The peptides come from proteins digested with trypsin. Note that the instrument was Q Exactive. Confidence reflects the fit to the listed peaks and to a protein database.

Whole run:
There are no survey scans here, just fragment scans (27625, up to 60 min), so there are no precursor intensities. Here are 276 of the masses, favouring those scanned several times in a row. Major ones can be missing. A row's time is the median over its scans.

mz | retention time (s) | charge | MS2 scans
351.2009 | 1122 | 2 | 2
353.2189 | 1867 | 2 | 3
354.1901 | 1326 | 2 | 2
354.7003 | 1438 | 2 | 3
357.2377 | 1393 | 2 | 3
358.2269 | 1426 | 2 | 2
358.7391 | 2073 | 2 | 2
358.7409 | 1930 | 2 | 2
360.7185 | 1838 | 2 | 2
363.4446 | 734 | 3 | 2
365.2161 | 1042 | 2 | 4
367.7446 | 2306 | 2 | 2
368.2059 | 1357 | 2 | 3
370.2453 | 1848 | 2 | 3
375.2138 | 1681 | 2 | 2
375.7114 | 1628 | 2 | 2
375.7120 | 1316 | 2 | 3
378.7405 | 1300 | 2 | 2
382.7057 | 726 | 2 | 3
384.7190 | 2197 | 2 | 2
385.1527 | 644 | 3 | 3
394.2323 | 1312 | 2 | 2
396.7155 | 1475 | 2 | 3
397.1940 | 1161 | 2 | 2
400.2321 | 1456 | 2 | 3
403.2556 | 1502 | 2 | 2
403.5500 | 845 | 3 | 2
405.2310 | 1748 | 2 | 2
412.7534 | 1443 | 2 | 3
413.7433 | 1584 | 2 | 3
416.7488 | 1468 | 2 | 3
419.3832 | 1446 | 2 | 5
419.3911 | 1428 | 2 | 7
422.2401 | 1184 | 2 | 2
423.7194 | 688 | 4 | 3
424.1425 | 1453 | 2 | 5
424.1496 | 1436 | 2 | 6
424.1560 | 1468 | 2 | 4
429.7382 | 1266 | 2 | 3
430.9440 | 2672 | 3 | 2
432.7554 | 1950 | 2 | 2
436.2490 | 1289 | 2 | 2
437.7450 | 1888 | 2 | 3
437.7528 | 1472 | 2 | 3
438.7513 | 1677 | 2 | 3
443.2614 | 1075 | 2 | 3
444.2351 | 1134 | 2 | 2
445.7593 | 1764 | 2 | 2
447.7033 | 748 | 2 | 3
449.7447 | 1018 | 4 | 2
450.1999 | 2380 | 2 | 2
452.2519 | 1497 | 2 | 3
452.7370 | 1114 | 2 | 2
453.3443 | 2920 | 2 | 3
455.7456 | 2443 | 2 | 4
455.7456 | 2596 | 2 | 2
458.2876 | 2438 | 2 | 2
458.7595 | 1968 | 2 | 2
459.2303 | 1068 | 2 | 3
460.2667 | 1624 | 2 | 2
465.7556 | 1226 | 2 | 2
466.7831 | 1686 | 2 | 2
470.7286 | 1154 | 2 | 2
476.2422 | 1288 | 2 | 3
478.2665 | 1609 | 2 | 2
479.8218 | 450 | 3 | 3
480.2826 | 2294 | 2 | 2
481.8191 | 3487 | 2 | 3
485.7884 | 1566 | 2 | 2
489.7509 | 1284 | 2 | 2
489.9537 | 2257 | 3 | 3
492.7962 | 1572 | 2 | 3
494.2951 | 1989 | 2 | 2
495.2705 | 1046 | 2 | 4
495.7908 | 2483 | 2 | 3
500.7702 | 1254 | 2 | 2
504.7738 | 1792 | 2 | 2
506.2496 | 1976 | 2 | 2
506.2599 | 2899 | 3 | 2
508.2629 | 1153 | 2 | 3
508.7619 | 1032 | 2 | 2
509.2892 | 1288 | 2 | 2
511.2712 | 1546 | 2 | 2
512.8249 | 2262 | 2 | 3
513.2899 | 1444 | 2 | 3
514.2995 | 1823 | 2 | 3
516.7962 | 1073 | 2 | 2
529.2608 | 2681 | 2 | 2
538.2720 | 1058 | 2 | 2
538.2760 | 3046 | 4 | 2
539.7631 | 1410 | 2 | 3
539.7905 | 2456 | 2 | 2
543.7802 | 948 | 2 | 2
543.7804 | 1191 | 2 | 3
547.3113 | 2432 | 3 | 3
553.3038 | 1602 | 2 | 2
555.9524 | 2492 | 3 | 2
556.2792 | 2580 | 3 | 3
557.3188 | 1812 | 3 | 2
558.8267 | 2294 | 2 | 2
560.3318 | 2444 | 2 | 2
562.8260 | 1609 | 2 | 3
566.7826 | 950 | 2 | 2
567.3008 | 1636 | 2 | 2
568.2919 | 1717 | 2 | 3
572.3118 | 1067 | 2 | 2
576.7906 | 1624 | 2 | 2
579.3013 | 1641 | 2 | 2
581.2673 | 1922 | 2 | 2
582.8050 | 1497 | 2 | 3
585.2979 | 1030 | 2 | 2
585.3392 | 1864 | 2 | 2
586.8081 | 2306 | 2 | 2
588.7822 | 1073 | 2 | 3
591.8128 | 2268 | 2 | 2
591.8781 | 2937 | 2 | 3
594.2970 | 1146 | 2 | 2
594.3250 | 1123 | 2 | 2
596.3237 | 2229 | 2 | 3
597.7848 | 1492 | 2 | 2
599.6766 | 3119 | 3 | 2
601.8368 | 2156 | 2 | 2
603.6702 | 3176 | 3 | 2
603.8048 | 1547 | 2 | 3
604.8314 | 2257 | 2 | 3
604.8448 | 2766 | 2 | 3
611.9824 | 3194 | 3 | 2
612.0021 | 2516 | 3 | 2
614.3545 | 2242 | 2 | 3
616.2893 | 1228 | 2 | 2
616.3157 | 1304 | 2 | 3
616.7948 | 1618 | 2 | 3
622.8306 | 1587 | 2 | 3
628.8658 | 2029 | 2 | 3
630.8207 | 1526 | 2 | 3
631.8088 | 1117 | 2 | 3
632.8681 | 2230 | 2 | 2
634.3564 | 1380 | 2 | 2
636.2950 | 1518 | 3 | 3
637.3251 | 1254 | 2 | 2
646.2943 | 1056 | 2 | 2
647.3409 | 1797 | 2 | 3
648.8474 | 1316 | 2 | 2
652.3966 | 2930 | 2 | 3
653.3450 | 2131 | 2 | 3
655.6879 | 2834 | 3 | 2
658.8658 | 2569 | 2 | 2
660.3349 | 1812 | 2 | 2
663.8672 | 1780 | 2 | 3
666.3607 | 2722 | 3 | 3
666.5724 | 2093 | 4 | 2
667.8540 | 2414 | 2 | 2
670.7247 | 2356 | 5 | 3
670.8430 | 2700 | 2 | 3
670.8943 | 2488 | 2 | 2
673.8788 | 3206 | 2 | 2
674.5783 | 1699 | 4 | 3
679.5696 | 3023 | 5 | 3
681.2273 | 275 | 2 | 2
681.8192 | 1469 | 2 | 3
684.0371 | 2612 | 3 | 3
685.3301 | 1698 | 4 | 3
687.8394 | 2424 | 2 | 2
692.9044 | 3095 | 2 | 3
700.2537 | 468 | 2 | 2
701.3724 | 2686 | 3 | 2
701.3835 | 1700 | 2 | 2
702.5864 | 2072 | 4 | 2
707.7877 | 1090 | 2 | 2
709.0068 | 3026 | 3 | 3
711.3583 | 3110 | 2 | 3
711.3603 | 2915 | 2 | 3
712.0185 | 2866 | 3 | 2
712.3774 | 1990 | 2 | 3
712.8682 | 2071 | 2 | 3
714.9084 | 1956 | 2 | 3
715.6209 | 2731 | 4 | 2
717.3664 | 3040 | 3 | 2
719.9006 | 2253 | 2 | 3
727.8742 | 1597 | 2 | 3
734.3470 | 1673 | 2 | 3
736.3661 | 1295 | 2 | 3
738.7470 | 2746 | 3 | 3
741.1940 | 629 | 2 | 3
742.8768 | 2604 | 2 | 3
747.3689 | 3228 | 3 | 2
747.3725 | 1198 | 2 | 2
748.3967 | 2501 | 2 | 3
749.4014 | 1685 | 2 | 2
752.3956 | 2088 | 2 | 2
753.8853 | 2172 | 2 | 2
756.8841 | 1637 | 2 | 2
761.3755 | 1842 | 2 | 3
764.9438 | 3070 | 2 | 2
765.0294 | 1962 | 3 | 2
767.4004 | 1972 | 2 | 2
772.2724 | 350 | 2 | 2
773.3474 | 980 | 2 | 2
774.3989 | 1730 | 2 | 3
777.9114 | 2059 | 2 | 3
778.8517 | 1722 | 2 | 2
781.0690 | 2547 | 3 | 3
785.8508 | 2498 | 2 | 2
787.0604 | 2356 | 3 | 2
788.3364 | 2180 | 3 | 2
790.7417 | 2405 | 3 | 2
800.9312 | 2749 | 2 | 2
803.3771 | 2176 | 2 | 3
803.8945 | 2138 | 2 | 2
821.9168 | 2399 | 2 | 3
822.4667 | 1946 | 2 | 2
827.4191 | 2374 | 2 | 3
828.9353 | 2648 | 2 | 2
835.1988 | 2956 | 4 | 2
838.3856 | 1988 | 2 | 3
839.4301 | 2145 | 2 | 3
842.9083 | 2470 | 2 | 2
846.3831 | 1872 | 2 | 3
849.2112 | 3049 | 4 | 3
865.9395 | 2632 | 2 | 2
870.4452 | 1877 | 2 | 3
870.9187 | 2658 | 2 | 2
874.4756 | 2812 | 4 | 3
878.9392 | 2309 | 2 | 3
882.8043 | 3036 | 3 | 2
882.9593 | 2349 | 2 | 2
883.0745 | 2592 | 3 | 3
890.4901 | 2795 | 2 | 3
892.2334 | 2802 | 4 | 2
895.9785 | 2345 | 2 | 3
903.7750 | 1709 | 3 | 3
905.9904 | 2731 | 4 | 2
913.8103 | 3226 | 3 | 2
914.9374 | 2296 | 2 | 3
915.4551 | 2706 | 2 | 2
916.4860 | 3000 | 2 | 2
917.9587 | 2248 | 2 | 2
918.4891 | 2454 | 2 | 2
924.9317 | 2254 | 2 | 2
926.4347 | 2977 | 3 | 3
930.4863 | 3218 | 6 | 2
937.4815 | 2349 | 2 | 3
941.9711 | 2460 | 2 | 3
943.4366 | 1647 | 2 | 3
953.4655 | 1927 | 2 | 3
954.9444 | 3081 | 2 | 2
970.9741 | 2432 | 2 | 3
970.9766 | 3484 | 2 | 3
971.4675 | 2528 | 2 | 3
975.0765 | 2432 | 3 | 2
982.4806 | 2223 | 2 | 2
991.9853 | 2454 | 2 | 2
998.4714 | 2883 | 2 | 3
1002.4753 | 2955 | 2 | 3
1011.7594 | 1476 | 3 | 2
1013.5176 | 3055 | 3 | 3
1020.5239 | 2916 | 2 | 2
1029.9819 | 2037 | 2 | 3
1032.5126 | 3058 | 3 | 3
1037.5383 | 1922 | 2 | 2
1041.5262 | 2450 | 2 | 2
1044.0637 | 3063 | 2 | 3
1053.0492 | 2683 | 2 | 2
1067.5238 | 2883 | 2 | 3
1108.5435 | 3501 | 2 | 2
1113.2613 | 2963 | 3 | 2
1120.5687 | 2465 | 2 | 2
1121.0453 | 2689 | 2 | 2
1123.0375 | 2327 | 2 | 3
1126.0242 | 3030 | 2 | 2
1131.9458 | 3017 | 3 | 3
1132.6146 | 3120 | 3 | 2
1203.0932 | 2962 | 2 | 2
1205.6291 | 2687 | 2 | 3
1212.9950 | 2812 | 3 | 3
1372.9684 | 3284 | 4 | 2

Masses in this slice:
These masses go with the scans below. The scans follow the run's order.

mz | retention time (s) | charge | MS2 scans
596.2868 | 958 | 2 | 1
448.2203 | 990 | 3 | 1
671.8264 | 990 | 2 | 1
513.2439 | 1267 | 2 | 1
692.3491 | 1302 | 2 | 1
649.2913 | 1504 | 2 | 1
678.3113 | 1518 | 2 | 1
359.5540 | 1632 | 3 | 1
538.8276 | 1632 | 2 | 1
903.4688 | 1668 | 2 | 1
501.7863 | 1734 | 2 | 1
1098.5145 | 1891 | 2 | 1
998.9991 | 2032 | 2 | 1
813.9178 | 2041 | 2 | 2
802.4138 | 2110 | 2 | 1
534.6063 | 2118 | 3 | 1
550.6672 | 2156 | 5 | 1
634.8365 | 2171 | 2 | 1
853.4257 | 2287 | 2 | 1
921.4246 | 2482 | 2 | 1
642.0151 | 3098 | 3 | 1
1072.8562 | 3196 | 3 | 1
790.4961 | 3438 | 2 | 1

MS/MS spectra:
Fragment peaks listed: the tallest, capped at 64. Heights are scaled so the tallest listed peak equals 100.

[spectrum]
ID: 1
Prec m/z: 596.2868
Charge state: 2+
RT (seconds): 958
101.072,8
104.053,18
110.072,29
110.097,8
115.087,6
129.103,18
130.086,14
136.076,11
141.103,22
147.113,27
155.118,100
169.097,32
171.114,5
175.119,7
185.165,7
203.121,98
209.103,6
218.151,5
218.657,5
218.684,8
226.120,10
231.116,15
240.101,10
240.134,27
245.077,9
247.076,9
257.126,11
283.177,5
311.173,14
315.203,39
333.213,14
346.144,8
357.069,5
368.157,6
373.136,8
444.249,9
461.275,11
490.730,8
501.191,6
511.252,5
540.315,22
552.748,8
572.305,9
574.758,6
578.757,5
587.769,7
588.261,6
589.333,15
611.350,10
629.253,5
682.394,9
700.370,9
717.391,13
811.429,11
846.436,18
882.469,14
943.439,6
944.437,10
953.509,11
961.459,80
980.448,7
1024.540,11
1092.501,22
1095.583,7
Fragment annotation: 147.11 y1 +K, 333.21 y3 +SV, 461.28 y4 +Q, 589.33 y5 +Q, 717.39 y6 +Q, 846.44 y7 +E, 961.46 y8 +D, 1092.50 y9 +M, 231.12 b2 +VM, 346.14 b3 +D, 129.10 y1-H2O, 130.09 y1-NH3, 315.20 y3-H2O, 444.25 y4-NH3, 572.31 y5-NH3, 700.37 y6-NH3, 943.44 y8-H2O, 944.44 y8-NH3, 203.12 a2, 587.77 precursor-NH3^2+, 245.08 int. DE, 247.08 int. MD, 257.13 int. QQ, 373.14 int. DEQ, 501.19 int. DEQQ, 101.07 immonium Q, 104.05 immonium M
Assignment: VMDEQQQSVK - 99%

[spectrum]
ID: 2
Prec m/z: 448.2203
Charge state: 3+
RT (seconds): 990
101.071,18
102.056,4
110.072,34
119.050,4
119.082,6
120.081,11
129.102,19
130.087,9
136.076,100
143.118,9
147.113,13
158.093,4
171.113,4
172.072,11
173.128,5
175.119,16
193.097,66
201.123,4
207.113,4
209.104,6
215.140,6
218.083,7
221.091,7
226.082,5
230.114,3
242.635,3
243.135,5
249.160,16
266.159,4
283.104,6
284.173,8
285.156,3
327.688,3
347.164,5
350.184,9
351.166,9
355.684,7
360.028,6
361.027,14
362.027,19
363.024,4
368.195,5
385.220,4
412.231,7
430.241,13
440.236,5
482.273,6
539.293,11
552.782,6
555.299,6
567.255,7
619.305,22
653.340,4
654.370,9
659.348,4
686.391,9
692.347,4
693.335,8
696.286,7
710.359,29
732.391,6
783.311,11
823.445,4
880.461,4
Fragment annotation: 147.11 y1 +K, 284.17 y2 +H, 385.22 y3 +T, 482.27 y4 +P, 539.29 y5 +G, 653.34 y6 +N, 710.36 y7 +G, 355.68 y7^2+, 823.45 y8 +I, 412.23 y8^2+, 880.46 y9 +G, 221.09 b2 +GY, 129.10 y1-H2O, 130.09 y1-NH3, 368.20 y3-NH3, 692.35 y7-H2O, 693.34 y7-NH3, 347.16 y7-NH3^2+, 552.78 y11-H2O^2+, 193.10 a2, 143.12 int. GI-CO, 171.11 int. GI, 172.07 int. NG, 285.16 int. NGI, 101.07 immonium Q, 110.07 immonium H, 136.08 immonium Y
Assignment: GYQNGIGNGPTHK - 99%

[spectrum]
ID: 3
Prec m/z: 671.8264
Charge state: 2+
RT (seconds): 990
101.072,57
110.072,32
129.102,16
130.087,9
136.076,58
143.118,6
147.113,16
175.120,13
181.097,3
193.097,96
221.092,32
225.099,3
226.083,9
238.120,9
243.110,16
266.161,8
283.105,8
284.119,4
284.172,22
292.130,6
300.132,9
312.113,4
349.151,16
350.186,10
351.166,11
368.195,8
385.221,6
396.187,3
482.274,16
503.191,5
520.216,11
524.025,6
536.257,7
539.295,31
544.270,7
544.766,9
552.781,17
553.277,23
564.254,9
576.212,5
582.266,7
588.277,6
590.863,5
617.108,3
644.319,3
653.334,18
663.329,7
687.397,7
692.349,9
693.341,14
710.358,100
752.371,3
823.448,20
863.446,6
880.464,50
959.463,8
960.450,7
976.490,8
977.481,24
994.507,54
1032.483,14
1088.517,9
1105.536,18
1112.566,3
The same neutral mass as scan 2, in a different charge state and at about the same time. The peaks in common include that scan's y2, y3, y4, y5, y6, y7, y8 and y9.
Fragment annotation: 147.11 y1 +K, 284.17 y2 +H, 385.22 y3 +T, 482.27 y4 +P, 539.30 y5 +G, 653.33 y6 +N, 710.36 y7 +G, 823.45 y8 +I, 880.46 y9 +G, 994.51 y10 +N, 221.09 b2 +GY, 349.15 b3 +Q, 520.22 b5 +NG, 129.10 y1-H2O, 130.09 y1-NH3, 266.16 y2-H2O, 368.20 y3-NH3, 692.35 y7-H2O, 863.45 y9-NH3, 976.49 y10-H2O, 977.48 y10-NH3, 1105.54 y11-NH3, 552.78 y11-H2O^2+, 553.28 y11-NH3^2+, 503.19 b5-NH3, 193.10 a2, 243.11 int. QN, 292.13 int. YQ, 300.13 int. QNG, 101.07 immonium Q, 110.07 immonium H, 136.08 immonium Y
Assignment: GYQNGIGNGPTHK - 99%

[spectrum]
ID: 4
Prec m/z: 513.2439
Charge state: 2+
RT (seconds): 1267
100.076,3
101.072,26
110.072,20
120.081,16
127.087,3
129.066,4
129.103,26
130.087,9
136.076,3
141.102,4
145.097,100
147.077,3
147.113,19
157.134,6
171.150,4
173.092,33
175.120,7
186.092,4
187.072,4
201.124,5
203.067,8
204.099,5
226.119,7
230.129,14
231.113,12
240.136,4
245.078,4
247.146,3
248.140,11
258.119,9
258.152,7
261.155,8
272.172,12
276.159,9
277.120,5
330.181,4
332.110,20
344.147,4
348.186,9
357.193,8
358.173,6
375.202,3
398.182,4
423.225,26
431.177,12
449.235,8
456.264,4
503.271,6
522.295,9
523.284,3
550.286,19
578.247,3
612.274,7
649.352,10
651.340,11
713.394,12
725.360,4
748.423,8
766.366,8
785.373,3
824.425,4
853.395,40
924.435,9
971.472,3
Fragment annotation: 147.11 y1 +K, 276.16 y2 +E, 423.23 y3 +F, 522.30 y4 +V, 651.34 y5 +E, 766.37 y6 +D, 853.40 y7 +S, 924.44 y8 +A, 173.09 b2 +TA, 129.10 y1-H2O, 130.09 y1-NH3, 145.10 a2, 203.07 int. SD, 245.08 int. DE, 247.15 int. VF, 277.12 int. FE, 332.11 int. SDE, 344.15 int. DEV, 431.18 int. SDEV, 120.08 immonium F
Assignment: TASDEVFEK - 99%

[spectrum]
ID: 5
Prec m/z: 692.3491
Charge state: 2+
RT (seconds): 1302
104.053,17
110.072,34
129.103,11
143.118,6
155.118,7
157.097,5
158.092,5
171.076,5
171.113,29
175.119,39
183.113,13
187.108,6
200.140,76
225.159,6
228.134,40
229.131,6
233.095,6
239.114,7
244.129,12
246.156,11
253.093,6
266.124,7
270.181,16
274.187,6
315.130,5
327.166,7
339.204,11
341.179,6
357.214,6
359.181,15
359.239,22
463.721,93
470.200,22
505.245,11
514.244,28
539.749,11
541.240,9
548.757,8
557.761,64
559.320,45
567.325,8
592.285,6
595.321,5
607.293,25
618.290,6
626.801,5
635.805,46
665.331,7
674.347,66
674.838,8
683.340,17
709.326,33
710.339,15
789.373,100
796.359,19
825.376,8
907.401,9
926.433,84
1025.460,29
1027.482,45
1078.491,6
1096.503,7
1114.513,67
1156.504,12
Fragment annotation: 175.12 y1 +R, 246.16 y2 +A, 359.24 y3 +L, 559.32 y5 +AE, 674.35 y6 +D, 789.37 y7 +D, 926.43 y8 +H, 463.72 y8^2+, 1027.48 y9 +T, 514.24 y9^2+, 1114.51 y10 +S, 557.76 y10^2+, 607.29 y11^2+ +V, 635.81 y12^2+ +G, 171.11 b2 +LG, 270.18 b3 +V, 357.21 b4 +S, 595.32 b6 +TH, 825.38 b8 +DD, 1025.46 b10 +AE, 158.09 y1-NH3, 229.13 y2-NH3, 1096.50 y10-H2O, 548.76 y10-H2O^2+, 626.80 y12-H2O^2+, 339.20 b4-H2O, 143.12 a2, 567.33 a6, 683.34 precursor-H2O^2+, 129.10 int. GV-CO, 157.10 int. GV, 187.11 int. VS, 239.11 int. TH, 244.13 int. GVS, 253.09 int. HD, 110.07 immonium H
Assignment: LGVSTHDDAELAR - 99%
Looks chimeric with: NLMTQSPAAHQEG, charge 2, m/z 692.32; its peaks: 228.13 b2, 470.20 y4, 541.24 y5, 709.33 y7, 796.36 y8, 1156.50 y11

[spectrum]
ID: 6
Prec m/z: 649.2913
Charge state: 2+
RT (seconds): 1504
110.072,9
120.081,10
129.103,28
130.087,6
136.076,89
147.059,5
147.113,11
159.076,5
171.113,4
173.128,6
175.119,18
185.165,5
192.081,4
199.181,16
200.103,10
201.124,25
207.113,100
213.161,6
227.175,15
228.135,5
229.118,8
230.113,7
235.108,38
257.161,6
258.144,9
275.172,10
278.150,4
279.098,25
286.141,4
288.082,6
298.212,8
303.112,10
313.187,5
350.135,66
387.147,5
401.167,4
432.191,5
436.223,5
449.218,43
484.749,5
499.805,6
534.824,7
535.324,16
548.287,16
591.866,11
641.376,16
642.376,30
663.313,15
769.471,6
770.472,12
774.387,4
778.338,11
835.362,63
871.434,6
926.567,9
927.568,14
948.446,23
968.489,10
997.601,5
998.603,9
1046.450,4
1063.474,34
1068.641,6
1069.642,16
Fragment annotation: 147.11 y1 +K, 275.17 y2 +Q, 449.22 y3 +C(+71.04), 548.29 y4 +V, 663.31 y5 +D, 778.34 y6 +D, 835.36 y7 +G, 948.45 y8 +L, 1063.47 y9 +D, 235.11 b2 +AY, 350.14 b3 +D, 129.10 y1-H2O, 130.09 y1-NH3, 257.16 y2-H2O, 258.14 y2-NH3, 432.19 y3-NH3, 1046.45 y9-NH3, 207.11 a2, 171.11 int. LG, 201.12 int. DL-CO, 229.12 int. DL, 279.10 int. YD, 286.14 int. DLG, 288.08 int. GDD, 303.11 int. C(+71.04)Q, 401.17 int. DLGD, 136.08 immonium Y
Assignment: AYDLGDDVC(+71.04)QK - 99%

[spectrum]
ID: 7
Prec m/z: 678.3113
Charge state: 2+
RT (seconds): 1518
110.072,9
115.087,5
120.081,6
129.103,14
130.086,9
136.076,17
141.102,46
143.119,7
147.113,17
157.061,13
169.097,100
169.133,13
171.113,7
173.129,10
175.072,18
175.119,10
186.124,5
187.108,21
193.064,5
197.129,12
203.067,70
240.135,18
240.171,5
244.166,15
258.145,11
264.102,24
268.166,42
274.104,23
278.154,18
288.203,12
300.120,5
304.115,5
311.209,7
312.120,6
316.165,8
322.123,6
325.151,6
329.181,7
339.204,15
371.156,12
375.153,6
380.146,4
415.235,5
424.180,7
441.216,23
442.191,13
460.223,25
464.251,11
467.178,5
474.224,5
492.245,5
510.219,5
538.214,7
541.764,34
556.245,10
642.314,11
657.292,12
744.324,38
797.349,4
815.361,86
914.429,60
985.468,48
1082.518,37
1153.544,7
Fragment annotation: 147.11 y1 +K, 278.15 y2 +M, 441.22 y3 +Y, 556.25 y4 +D, 657.29 y5 +T, 744.32 y6 +S, 815.36 y7 +A, 914.43 y8 +V, 985.47 y9 +A, 1082.52 y10 +P, 541.76 y10^2+, 203.07 b2 +SD, 274.10 b3 +A, 371.16 b4 +P, 442.19 b5 +A, 129.10 y1-H2O, 130.09 y1-NH3, 797.35 y7-H2O, 424.18 b5-H2O, 175.07 a2, 141.10 int. AP-CO, 143.12 int. AV-CO, 169.10 int. AP, 171.11 int. AV, 240.14 int. APA, 258.15 int. VAS, 268.17 int. PAV, 304.12 int. STD, 329.18 int. AVAS, 339.20 int. APAV, 375.15 int. ASTD, 380.15 int. TDY, 467.18 int. STDY, 136.08 immonium Y
Assignment: SDAPAVASTDYMK - 99%

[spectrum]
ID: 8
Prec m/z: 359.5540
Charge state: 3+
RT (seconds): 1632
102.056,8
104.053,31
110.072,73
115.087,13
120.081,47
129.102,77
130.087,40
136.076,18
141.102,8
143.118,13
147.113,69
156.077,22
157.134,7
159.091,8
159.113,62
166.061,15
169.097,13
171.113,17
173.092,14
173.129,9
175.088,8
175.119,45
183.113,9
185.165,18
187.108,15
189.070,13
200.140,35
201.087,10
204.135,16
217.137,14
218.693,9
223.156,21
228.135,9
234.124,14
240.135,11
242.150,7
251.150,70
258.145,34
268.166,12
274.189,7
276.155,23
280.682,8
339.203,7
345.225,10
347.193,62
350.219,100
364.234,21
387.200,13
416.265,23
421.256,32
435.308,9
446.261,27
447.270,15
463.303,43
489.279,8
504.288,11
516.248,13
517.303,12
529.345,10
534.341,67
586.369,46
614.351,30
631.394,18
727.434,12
Fragment annotation: 147.11 y1 +K, 276.16 y2 +E, 347.19 y3 +A, 446.26 y4 +V, 517.30 y5 +A, 614.35 y6 +P, 727.43 y7 +L, 350.22 b3 +VLH, 463.30 b4 +L, 280.68 b5^2+ +P, 631.39 b6 +A, 129.10 y1-H2O, 130.09 y1-NH3, 258.15 y2-H2O, 185.17 a2, 435.31 a4, 242.15 int. AVA, 268.17 int. PAV, 339.20 int. PAVA, 364.23 int. LHL, 102.06 immonium E, 110.07 immonium H
Assignment: VLHLPAVAEK - 99%
Looks chimeric with: MGLALGR, charge 2, m/z 359.21; its peaks: 175.12 y1, 189.07 b2, 345.23 y3, 416.27 y4, 529.35 y5, 586.37 y6

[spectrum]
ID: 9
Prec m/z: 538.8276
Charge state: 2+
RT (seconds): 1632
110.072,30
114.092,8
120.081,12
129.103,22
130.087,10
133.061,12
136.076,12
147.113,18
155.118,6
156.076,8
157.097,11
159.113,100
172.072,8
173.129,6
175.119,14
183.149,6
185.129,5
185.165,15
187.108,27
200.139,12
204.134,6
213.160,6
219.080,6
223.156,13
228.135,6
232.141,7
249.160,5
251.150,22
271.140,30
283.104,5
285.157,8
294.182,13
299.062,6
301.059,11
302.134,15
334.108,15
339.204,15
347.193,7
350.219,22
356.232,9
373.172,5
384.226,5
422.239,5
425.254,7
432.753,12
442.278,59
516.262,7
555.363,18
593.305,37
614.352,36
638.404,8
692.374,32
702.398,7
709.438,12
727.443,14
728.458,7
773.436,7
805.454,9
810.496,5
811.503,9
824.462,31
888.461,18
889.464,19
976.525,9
Same neutral mass as scan 8, at another charge and at about the same time. Shared peaks include scan 8's b3, y1, y3, y6 and y7.
Fragment annotation: 147.11 y1 +K, 347.19 y3 +AE, 614.35 y6 +PAV, 727.44 y7 +L, 432.75 y8^2+ +H, 213.16 b2 +VL, 350.22 b3 +H, 129.10 y1-H2O, 130.09 y1-NH3, 185.17 a2, 110.07 immonium H
Assignment: VLHLPAVAEK - 99%

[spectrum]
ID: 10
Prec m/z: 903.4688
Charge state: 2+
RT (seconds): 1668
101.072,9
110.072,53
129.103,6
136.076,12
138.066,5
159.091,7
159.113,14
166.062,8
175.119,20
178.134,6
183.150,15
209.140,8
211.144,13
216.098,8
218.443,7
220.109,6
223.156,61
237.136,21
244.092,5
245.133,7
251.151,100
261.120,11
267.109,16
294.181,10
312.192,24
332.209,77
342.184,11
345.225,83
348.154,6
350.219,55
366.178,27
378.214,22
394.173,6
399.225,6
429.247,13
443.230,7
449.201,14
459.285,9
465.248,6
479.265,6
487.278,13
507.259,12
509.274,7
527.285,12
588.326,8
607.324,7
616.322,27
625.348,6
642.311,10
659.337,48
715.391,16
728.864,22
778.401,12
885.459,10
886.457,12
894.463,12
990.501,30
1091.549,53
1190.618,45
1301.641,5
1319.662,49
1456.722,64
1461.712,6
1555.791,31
Fragment annotation: 175.12 y1 +R, 345.23 y3 +GL, 607.32 y5 +FD, 990.50 y9, 1091.55 y10 +T, 1190.62 y11 +V, 1319.66 y12 +E, 1456.72 y13 +H, 728.86 y13^2+, 1555.79 y14 +V, 778.40 y14^2+, 251.15 b2 +HL, 350.22 b3 +V, 487.28 b4 +H, 616.32 b5 +E, 715.39 b6 +V, 1461.71 b13, 443.23 y4-NH3, 1301.64 y12-H2O, 332.21 b3-H2O, 885.46 b8-H2O, 223.16 a2, 459.29 a4, 588.33 a5, 894.46 precursor-H2O^2+, 209.14 int. VH-CO, 237.14 int. VH, 267.11 int. HE, 366.18 int. VHE, 465.25 int. VHEV, 479.27 int. LVHE, 101.07 immonium Q, 110.07 immonium H
Assignment: HLVHEVTSPQAFDGLR - 99%

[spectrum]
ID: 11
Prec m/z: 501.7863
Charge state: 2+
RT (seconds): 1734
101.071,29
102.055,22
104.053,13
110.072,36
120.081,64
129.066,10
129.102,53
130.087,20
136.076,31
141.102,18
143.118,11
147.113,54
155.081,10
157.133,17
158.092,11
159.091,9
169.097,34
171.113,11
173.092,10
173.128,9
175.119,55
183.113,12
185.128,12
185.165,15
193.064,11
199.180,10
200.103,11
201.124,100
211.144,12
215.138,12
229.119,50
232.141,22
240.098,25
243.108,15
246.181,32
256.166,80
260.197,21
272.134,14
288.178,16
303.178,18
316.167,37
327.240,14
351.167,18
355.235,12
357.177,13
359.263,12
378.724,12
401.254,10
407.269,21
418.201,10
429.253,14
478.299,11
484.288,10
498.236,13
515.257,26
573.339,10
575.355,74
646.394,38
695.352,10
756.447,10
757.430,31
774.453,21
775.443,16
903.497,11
Fragment annotation: 147.11 y1 +K, 260.20 y2 +L, 407.27 y3 +F, 478.30 y4 +A, 575.36 y5 +P, 288.18 y5^2+, 646.39 y6 +A, 774.45 y7 +Q, 903.50 y8 +E, 229.12 b2 +VE, 357.18 b3 +Q, 129.10 y1-H2O, 130.09 y1-NH3, 757.43 y7-NH3, 201.12 a2, 316.17 int. PAF, 429.25 int. PAFL, 101.07 immonium Q, 102.06 immonium E, 120.08 immonium F
Assignment: VEQAPAFLK - 99%

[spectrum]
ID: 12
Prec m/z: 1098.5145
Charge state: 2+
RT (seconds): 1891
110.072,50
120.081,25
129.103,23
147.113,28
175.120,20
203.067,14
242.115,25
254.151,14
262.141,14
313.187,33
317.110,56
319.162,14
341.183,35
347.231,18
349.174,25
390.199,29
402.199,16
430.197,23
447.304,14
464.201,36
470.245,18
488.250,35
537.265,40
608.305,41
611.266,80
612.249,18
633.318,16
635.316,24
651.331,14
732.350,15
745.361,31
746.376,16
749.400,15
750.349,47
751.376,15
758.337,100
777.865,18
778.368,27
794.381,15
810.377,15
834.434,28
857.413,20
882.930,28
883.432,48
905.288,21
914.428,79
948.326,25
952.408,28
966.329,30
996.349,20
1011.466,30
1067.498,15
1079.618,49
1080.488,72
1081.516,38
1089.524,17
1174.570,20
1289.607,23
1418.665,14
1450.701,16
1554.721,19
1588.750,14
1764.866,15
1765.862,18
Fragment annotation: 147.11 y1 +K, 262.14 y2 +D, 319.16 y3 +G, 390.20 y4 +A, 537.27 y5 +F, 608.31 y6 +A, 745.36 y7 +H, 203.07 b2 +SD, 317.11 b3 +N, 430.20 b4 +L, 129.10 y1-H2O, 402.20 a4, 1089.52 precursor-H2O^2+, 110.07 immonium H, 120.08 immonium F
Assignment: SDNLPLHENGM(+15.99)QVHAFAGDK - 99%

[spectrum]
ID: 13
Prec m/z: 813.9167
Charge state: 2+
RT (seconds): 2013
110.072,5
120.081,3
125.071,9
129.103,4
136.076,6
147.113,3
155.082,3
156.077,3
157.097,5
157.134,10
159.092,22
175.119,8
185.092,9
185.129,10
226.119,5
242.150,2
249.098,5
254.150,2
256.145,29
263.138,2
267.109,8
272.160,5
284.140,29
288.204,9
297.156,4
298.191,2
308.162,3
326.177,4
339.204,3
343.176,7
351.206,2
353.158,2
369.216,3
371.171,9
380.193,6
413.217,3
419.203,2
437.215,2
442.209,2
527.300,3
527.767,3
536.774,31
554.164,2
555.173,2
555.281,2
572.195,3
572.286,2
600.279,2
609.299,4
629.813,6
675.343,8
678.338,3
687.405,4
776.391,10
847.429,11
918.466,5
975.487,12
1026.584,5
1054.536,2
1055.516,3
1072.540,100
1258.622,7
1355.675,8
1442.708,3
Fragment annotation: 175.12 y1 +R, 288.20 y2 +I, 675.34 y7, 776.39 y8 +T, 847.43 y9 +A, 918.47 y10 +A, 975.49 y11 +G, 1072.54 y12 +P, 536.77 y12^2+, 1258.62 y13 +W, 629.81 y13^2+, 1355.68 y14 +P, 678.34 y14^2+, 1442.71 y15 +S, 185.13 b2 +AI, 272.16 b3 +S, 369.22 b4 +P, 1054.54 y12-H2O, 1055.52 y12-NH3, 527.77 y12-H2O^2+, 254.15 b3-H2O, 351.21 b4-H2O, 157.13 a2, 155.08 int. PG, 157.10 int. SP-CO, 185.09 int. SP, 226.12 int. PGA, 256.15 int. PW-CO, 284.14 int. PW, 297.16 int. PGAA, 371.17 int. SPW, 159.09 immonium W
Assignment: AISPWPGAATGSGGEIR - 99%

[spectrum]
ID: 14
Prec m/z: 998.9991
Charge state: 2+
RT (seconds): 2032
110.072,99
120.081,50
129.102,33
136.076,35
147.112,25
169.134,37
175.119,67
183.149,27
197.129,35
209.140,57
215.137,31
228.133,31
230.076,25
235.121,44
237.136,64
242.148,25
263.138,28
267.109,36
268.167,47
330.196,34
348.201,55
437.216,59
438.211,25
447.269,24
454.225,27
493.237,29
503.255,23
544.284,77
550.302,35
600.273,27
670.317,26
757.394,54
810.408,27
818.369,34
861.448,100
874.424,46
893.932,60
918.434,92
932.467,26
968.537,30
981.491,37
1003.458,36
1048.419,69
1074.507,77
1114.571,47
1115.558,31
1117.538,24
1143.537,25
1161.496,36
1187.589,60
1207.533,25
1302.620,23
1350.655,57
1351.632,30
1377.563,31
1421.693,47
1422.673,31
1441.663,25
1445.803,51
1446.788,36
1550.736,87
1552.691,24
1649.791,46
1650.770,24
Fragment annotation: 175.12 y1 +R, 544.28 y6, 874.42 y9 +GC(+71.04)V, 1003.46 y10 +E, 1074.51 y11 +A, 1187.59 y12 +I, 1350.66 y13 +Y, 1421.69 y14 +A, 1649.79 y16 +VE, 893.93 y17^2+ +H, 348.20 b3 +LPH, 447.27 b4 +V, 810.41 b7 +EAY, 1550.74 b14, 493.24 y10-H2O^2+, 330.20 b3-H2O, 183.15 a2, 437.22 int. HVEA, 110.07 immonium H, 136.08 immonium Y
Assignment: LPHVEAYIAEGC(+71.04)VPGGTGR - 99%

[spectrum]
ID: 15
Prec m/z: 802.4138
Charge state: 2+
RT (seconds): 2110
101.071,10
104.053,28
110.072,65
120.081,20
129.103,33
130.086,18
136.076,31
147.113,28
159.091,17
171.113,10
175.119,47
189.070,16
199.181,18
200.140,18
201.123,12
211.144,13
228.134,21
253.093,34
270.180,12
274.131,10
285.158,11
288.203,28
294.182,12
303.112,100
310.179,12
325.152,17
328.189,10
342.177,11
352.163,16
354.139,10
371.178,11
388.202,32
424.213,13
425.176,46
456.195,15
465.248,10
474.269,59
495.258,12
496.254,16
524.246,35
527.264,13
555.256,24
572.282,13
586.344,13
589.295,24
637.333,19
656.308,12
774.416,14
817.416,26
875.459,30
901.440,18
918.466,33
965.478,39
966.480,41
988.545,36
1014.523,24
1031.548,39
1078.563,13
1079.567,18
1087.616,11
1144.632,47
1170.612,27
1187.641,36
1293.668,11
Fragment annotation: 147.11 y1 +K, 310.18 y2 +Y, 495.26 y4 +NA, 965.48 y8, 1078.56 y9 +L, 425.18 b4, 524.25 b5 +V, 637.33 b6 +L, 129.10 y1-H2O, 130.09 y1-NH3, 496.25 a5, 328.19 int. DVL, 352.16 int. HDV, 354.14 int. THD, 465.25 int. HDVL, 656.31 int. PLMENA, 104.05 immonium M, 110.07 immonium H, 136.08 immonium Y, 966.48 y8 M+1, 1079.57 y9 M+1
Assignment: ATHDVLPLMENAYK via the M+2 peak - 75%

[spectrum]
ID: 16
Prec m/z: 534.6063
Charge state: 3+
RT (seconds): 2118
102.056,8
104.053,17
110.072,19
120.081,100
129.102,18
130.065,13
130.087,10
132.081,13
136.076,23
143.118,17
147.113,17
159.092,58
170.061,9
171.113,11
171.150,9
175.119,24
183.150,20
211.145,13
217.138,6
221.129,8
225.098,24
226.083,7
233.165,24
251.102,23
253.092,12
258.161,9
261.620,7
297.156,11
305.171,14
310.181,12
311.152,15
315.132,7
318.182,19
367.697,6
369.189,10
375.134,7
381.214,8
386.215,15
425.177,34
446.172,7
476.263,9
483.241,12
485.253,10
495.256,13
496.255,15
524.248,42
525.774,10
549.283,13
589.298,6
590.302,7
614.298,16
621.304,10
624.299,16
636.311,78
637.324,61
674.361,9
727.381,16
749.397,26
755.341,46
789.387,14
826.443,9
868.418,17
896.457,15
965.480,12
Fragment annotation: 147.11 y1 +K, 310.18 y2 +Y, 381.21 y3 +A, 495.26 y4 +N, 624.30 y5 +E, 755.34 y6 +M, 868.42 y7 +L, 965.48 y8 +P, 483.24 y8^2+, 425.18 b4, 524.25 b5 +V, 637.32 b6 +L, 367.70 b7^2+ +P, 129.10 y1-H2O, 130.09 y1-NH3, 496.26 a5, 315.13 int. ENA, 375.13 int. MEN, 446.17 int. MENA, 102.06 immonium E, 104.05 immonium M, 110.07 immonium H, 136.08 immonium Y
Assignment: ATHDVLPLMENAYK - 99%

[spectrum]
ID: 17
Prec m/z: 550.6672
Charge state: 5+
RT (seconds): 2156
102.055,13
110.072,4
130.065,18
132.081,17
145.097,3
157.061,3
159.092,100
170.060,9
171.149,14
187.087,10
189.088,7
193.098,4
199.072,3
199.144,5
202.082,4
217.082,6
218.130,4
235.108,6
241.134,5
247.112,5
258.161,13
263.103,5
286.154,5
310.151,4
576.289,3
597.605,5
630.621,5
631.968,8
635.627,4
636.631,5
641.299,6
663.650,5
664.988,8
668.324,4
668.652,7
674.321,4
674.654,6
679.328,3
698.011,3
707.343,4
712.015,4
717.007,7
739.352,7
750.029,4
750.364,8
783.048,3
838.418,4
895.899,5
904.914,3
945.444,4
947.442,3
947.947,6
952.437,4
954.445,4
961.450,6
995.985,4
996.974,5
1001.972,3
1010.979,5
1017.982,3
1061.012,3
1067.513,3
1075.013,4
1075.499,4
Fragment annotation: none
Assignment: no peptide assigned

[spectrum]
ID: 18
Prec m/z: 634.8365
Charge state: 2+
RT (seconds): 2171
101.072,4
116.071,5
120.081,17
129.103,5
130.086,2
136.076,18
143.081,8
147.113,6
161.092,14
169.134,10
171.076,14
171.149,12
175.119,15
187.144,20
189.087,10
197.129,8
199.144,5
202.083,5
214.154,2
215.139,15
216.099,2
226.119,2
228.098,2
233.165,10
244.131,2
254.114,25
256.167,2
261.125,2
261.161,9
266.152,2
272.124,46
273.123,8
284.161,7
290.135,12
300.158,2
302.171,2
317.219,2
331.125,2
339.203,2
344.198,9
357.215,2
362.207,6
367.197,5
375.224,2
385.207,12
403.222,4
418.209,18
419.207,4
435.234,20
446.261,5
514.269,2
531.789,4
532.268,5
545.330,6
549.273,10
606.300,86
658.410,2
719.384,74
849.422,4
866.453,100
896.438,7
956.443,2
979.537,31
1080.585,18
Fragment annotation: 175.12 y1 +R, 435.23 y3 +PY, 549.27 y4 +N, 606.30 y5 +G, 719.38 y6 +L, 866.45 y7 +F, 979.54 y8 +L, 1080.59 y9 +T, 189.09 b2 +TS, 290.14 b3 +T, 403.22 b4 +L, 418.21 y3-NH3, 849.42 y7-NH3, 531.79 y9-H2O^2+, 171.08 b2-H2O, 272.12 b3-H2O, 385.21 b4-H2O, 161.09 a2, 375.22 a4, 187.14 int. TL-CO, 197.13 int. TL-H2O, 215.14 int. TL, 233.17 int. LF-CO, 261.13 int. PY, 261.16 int. LF, 284.16 int. STL-H2O, 302.17 int. STL, 344.20 int. TLF-H2O, 362.21 int. TLF, 120.08 immonium F, 136.08 immonium Y
Assignment: TSTLFLGNPYR - 99%
Looks chimeric with: VVGYSQDYSNQIVEAVK, charge 3, m/z 633.66; its peaks: 147.11 y1, 199.14 b2, 256.17 b3, 317.22 y3, 446.26 y4, 545.33 y5, 658.41 y6

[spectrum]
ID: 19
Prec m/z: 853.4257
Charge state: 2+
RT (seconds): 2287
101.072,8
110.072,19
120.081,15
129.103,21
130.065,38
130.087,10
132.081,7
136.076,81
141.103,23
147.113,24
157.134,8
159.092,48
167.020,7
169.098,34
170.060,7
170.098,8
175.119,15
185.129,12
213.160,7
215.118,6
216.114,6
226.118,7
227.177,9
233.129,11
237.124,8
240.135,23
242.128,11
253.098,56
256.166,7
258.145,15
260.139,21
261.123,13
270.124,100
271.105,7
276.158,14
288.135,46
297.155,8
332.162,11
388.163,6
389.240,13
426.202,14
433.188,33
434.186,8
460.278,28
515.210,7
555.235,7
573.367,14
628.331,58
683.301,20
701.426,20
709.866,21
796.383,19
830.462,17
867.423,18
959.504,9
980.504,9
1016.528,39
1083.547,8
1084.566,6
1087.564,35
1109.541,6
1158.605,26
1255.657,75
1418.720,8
Fragment annotation: 147.11 y1 +K, 276.16 y2 +E, 389.24 y3 +L, 460.28 y4 +A, 573.37 y5 +I, 701.43 y7 +GA, 830.46 y8 +E, 959.50 y9 +E, 1016.53 y10 +G, 1087.56 y11 +A, 1158.61 y12 +A, 1255.66 y13 +P, 628.33 y13^2+, 1418.72 y14 +Y, 709.87 y14^2+, 288.14 b2 +WT, 129.10 y1-H2O, 130.09 y1-NH3, 258.15 y2-H2O, 270.12 b2-H2O, 433.19 b3-H2O, 260.14 a2, 141.10 int. PA-CO, 157.13 int. AI-CO, 169.10 int. PA, 185.13 int. AI, 233.13 int. YP-CO, 240.14 int. PAA, 256.17 int. AIA, 261.12 int. YP, 297.16 int. PAAG, 332.16 int. YPA, 426.20 int. PAAGE, 136.08 immonium Y, 159.09 immonium W
Assignment: WTYPAAGEEGAIALEK - 99%

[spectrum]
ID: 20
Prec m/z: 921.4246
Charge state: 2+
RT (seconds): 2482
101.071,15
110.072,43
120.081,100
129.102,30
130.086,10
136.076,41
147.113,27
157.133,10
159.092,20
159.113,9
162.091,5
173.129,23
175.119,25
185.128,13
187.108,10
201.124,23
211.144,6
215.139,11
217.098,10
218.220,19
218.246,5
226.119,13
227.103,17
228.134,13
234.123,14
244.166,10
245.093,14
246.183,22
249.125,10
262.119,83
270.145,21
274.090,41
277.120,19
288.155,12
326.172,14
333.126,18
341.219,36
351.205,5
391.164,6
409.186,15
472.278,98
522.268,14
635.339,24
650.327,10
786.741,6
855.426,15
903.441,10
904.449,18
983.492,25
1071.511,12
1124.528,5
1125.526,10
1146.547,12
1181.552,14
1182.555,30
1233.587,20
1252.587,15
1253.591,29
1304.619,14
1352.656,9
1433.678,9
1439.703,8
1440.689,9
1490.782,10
Fragment annotation: 147.11 y1 +K, 246.18 y2 +V, 472.28 y4 +PE, 635.34 y5 +Y, 855.43 y7 +GY, 983.49 y9 +GA, 1146.55 y10 +Y, 1233.59 y11 +S, 1304.62 y12 +A, 1433.68 y13 +E, 262.12 b2 +FN, 409.19 b3 +F, 129.10 y1-H2O, 130.09 y1-NH3, 245.09 b2-NH3, 234.12 a2, 227.10 int. PE, 249.13 int. FE-CO, 277.12 int. FE, 326.17 int. PEV, 391.16 int. NFE, 120.08 immonium F, 136.08 immonium Y
Assignment: FNFEASYGAGYYPEVK - 99%

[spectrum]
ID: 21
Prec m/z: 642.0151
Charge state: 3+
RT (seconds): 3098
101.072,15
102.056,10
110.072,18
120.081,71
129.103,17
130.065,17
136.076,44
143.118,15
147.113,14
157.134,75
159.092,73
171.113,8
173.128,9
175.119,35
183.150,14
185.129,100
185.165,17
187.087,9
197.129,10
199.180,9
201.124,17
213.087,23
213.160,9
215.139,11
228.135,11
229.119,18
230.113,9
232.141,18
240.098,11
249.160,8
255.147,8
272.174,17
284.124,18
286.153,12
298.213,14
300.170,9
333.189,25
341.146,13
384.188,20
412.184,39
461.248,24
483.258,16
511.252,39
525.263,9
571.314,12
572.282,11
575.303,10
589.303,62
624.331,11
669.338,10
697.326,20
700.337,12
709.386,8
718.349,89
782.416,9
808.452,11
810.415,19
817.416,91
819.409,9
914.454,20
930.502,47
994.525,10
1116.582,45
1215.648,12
Fragment annotation: 175.12 y1 +R, 232.14 y2 +G, 333.19 y3 +T, 461.25 y4 +Q, 589.30 y5 +Q, 718.35 y6 +E, 817.42 y7 +V, 930.50 y8 +L, 1116.58 y9 +W, 1215.65 y10 +V, 185.13 b2 +AL, 298.21 b3 +L, 709.39 b8, 808.45 b9 +V, 572.28 y5-NH3, 286.15 y5-H2O^2+, 700.34 y6-H2O, 157.13 a2, 143.12 int. AV-CO, 171.11 int. AV, 185.17 int. LV-CO, 201.12 int. VE-CO, 213.09 int. PD, 213.16 int. LV, 228.14 int. GAV, 229.12 int. VE, 230.11 int. QT, 272.17 int. WL-CO, 284.12 int. PDA, 300.17 int. WL, 341.15 int. PDAG, 412.18 int. PDAGA, 511.25 int. PDAGAV, 101.07 immonium Q, 102.06 immonium E, 159.09 immonium W
Assignment: ALLPDAGAVWLVEQQTGR - 99%

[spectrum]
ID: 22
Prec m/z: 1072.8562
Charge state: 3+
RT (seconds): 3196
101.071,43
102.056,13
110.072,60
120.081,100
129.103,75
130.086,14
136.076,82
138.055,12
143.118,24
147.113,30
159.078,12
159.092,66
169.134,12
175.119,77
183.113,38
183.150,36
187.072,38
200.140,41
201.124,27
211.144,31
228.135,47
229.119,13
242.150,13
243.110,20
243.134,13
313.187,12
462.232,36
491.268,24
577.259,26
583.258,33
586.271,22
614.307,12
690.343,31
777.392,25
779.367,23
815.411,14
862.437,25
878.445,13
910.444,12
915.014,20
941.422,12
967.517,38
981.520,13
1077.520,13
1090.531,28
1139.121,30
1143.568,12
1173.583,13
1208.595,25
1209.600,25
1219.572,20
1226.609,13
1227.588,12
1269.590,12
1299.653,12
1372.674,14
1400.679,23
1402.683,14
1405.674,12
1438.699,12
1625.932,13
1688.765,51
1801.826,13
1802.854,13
Fragment annotation: 147.11 y1 +K, 491.27 y5, 967.52 y9, 1226.61 y12 +GTT, 1400.68 y13 +C(+71.04), 1688.77 y16 +GGC(+71.04), 1801.83 y17 +I, 1173.58 y22^2+, 228.14 b2 +QV, 129.10 y1-H2O, 130.09 y1-NH3, 201.12 y2-NH3, 1208.60 y12-H2O, 1209.60 y12-NH3, 1299.65 y25-H2O^2+, 583.26 b5-NH3, 101.07 a1, 200.14 a2, 159.08 int. GT, 187.07 int. GE, 102.06 immonium E, 110.07 immonium H, 120.08 immonium F, 159.09 immonium W
Assignment: QVGEWAQAGFLNIIGGC(+71.04)C(+71.04)GTTPEHIAAMAK via the M+1 peak - 85%

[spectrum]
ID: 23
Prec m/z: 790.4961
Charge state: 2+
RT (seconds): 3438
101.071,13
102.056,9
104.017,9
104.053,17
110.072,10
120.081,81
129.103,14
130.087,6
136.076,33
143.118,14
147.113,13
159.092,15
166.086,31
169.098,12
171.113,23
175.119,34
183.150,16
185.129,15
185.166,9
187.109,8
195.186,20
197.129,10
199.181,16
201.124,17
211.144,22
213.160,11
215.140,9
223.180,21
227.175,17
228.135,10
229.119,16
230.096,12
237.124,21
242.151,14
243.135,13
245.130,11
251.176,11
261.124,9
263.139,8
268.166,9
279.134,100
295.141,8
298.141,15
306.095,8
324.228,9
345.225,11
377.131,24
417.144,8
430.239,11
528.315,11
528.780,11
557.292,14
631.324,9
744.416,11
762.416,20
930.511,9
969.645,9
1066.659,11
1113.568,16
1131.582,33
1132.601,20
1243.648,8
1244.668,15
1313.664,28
Fragment annotation: 175.12 y1 +R, 969.65 y9, 201.12 b2 +LS, 102.06 immonium E
Assignment: LSPAELAVIATLLLR - 60%

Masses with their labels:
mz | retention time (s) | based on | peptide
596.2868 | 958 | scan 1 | VMDEQQQSVK
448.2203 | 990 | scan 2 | GYQNGIGNGPTHK
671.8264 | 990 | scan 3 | GYQNGIGNGPTHK
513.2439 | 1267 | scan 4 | TASDEVFEK
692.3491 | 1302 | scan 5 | LGVSTHDDAELAR
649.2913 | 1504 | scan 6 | AYDLGDDVC(+71.04)QK
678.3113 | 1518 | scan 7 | SDAPAVASTDYMK
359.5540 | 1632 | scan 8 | VLHLPAVAEK
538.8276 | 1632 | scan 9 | VLHLPAVAEK
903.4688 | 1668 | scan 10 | HLVHEVTSPQAFDGLR
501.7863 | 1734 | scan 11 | VEQAPAFLK
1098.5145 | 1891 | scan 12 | SDNLPLHENGM(+15.99)QVHAFAGDK
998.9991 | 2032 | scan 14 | LPHVEAYIAEGC(+71.04)VPGGTGR
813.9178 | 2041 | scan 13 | AISPWPGAATGSGGEIR
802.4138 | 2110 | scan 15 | ATHDVLPLMENAYK via the M+2 peak (uncertain)
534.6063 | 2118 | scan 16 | ATHDVLPLMENAYK
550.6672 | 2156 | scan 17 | unknown
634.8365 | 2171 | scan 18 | TSTLFLGNPYR
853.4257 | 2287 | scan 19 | WTYPAAGEEGAIALEK
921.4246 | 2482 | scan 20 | FNFEASYGAGYYPEVK
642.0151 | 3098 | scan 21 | ALLPDAGAVWLVEQQTGR
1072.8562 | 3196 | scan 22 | QVGEWAQAGFLNIIGGC(+71.04)C(+71.04)GTTPEHIAAMAK via the M+1 peak
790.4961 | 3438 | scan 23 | LSPAELAVIATLLLR (uncertain)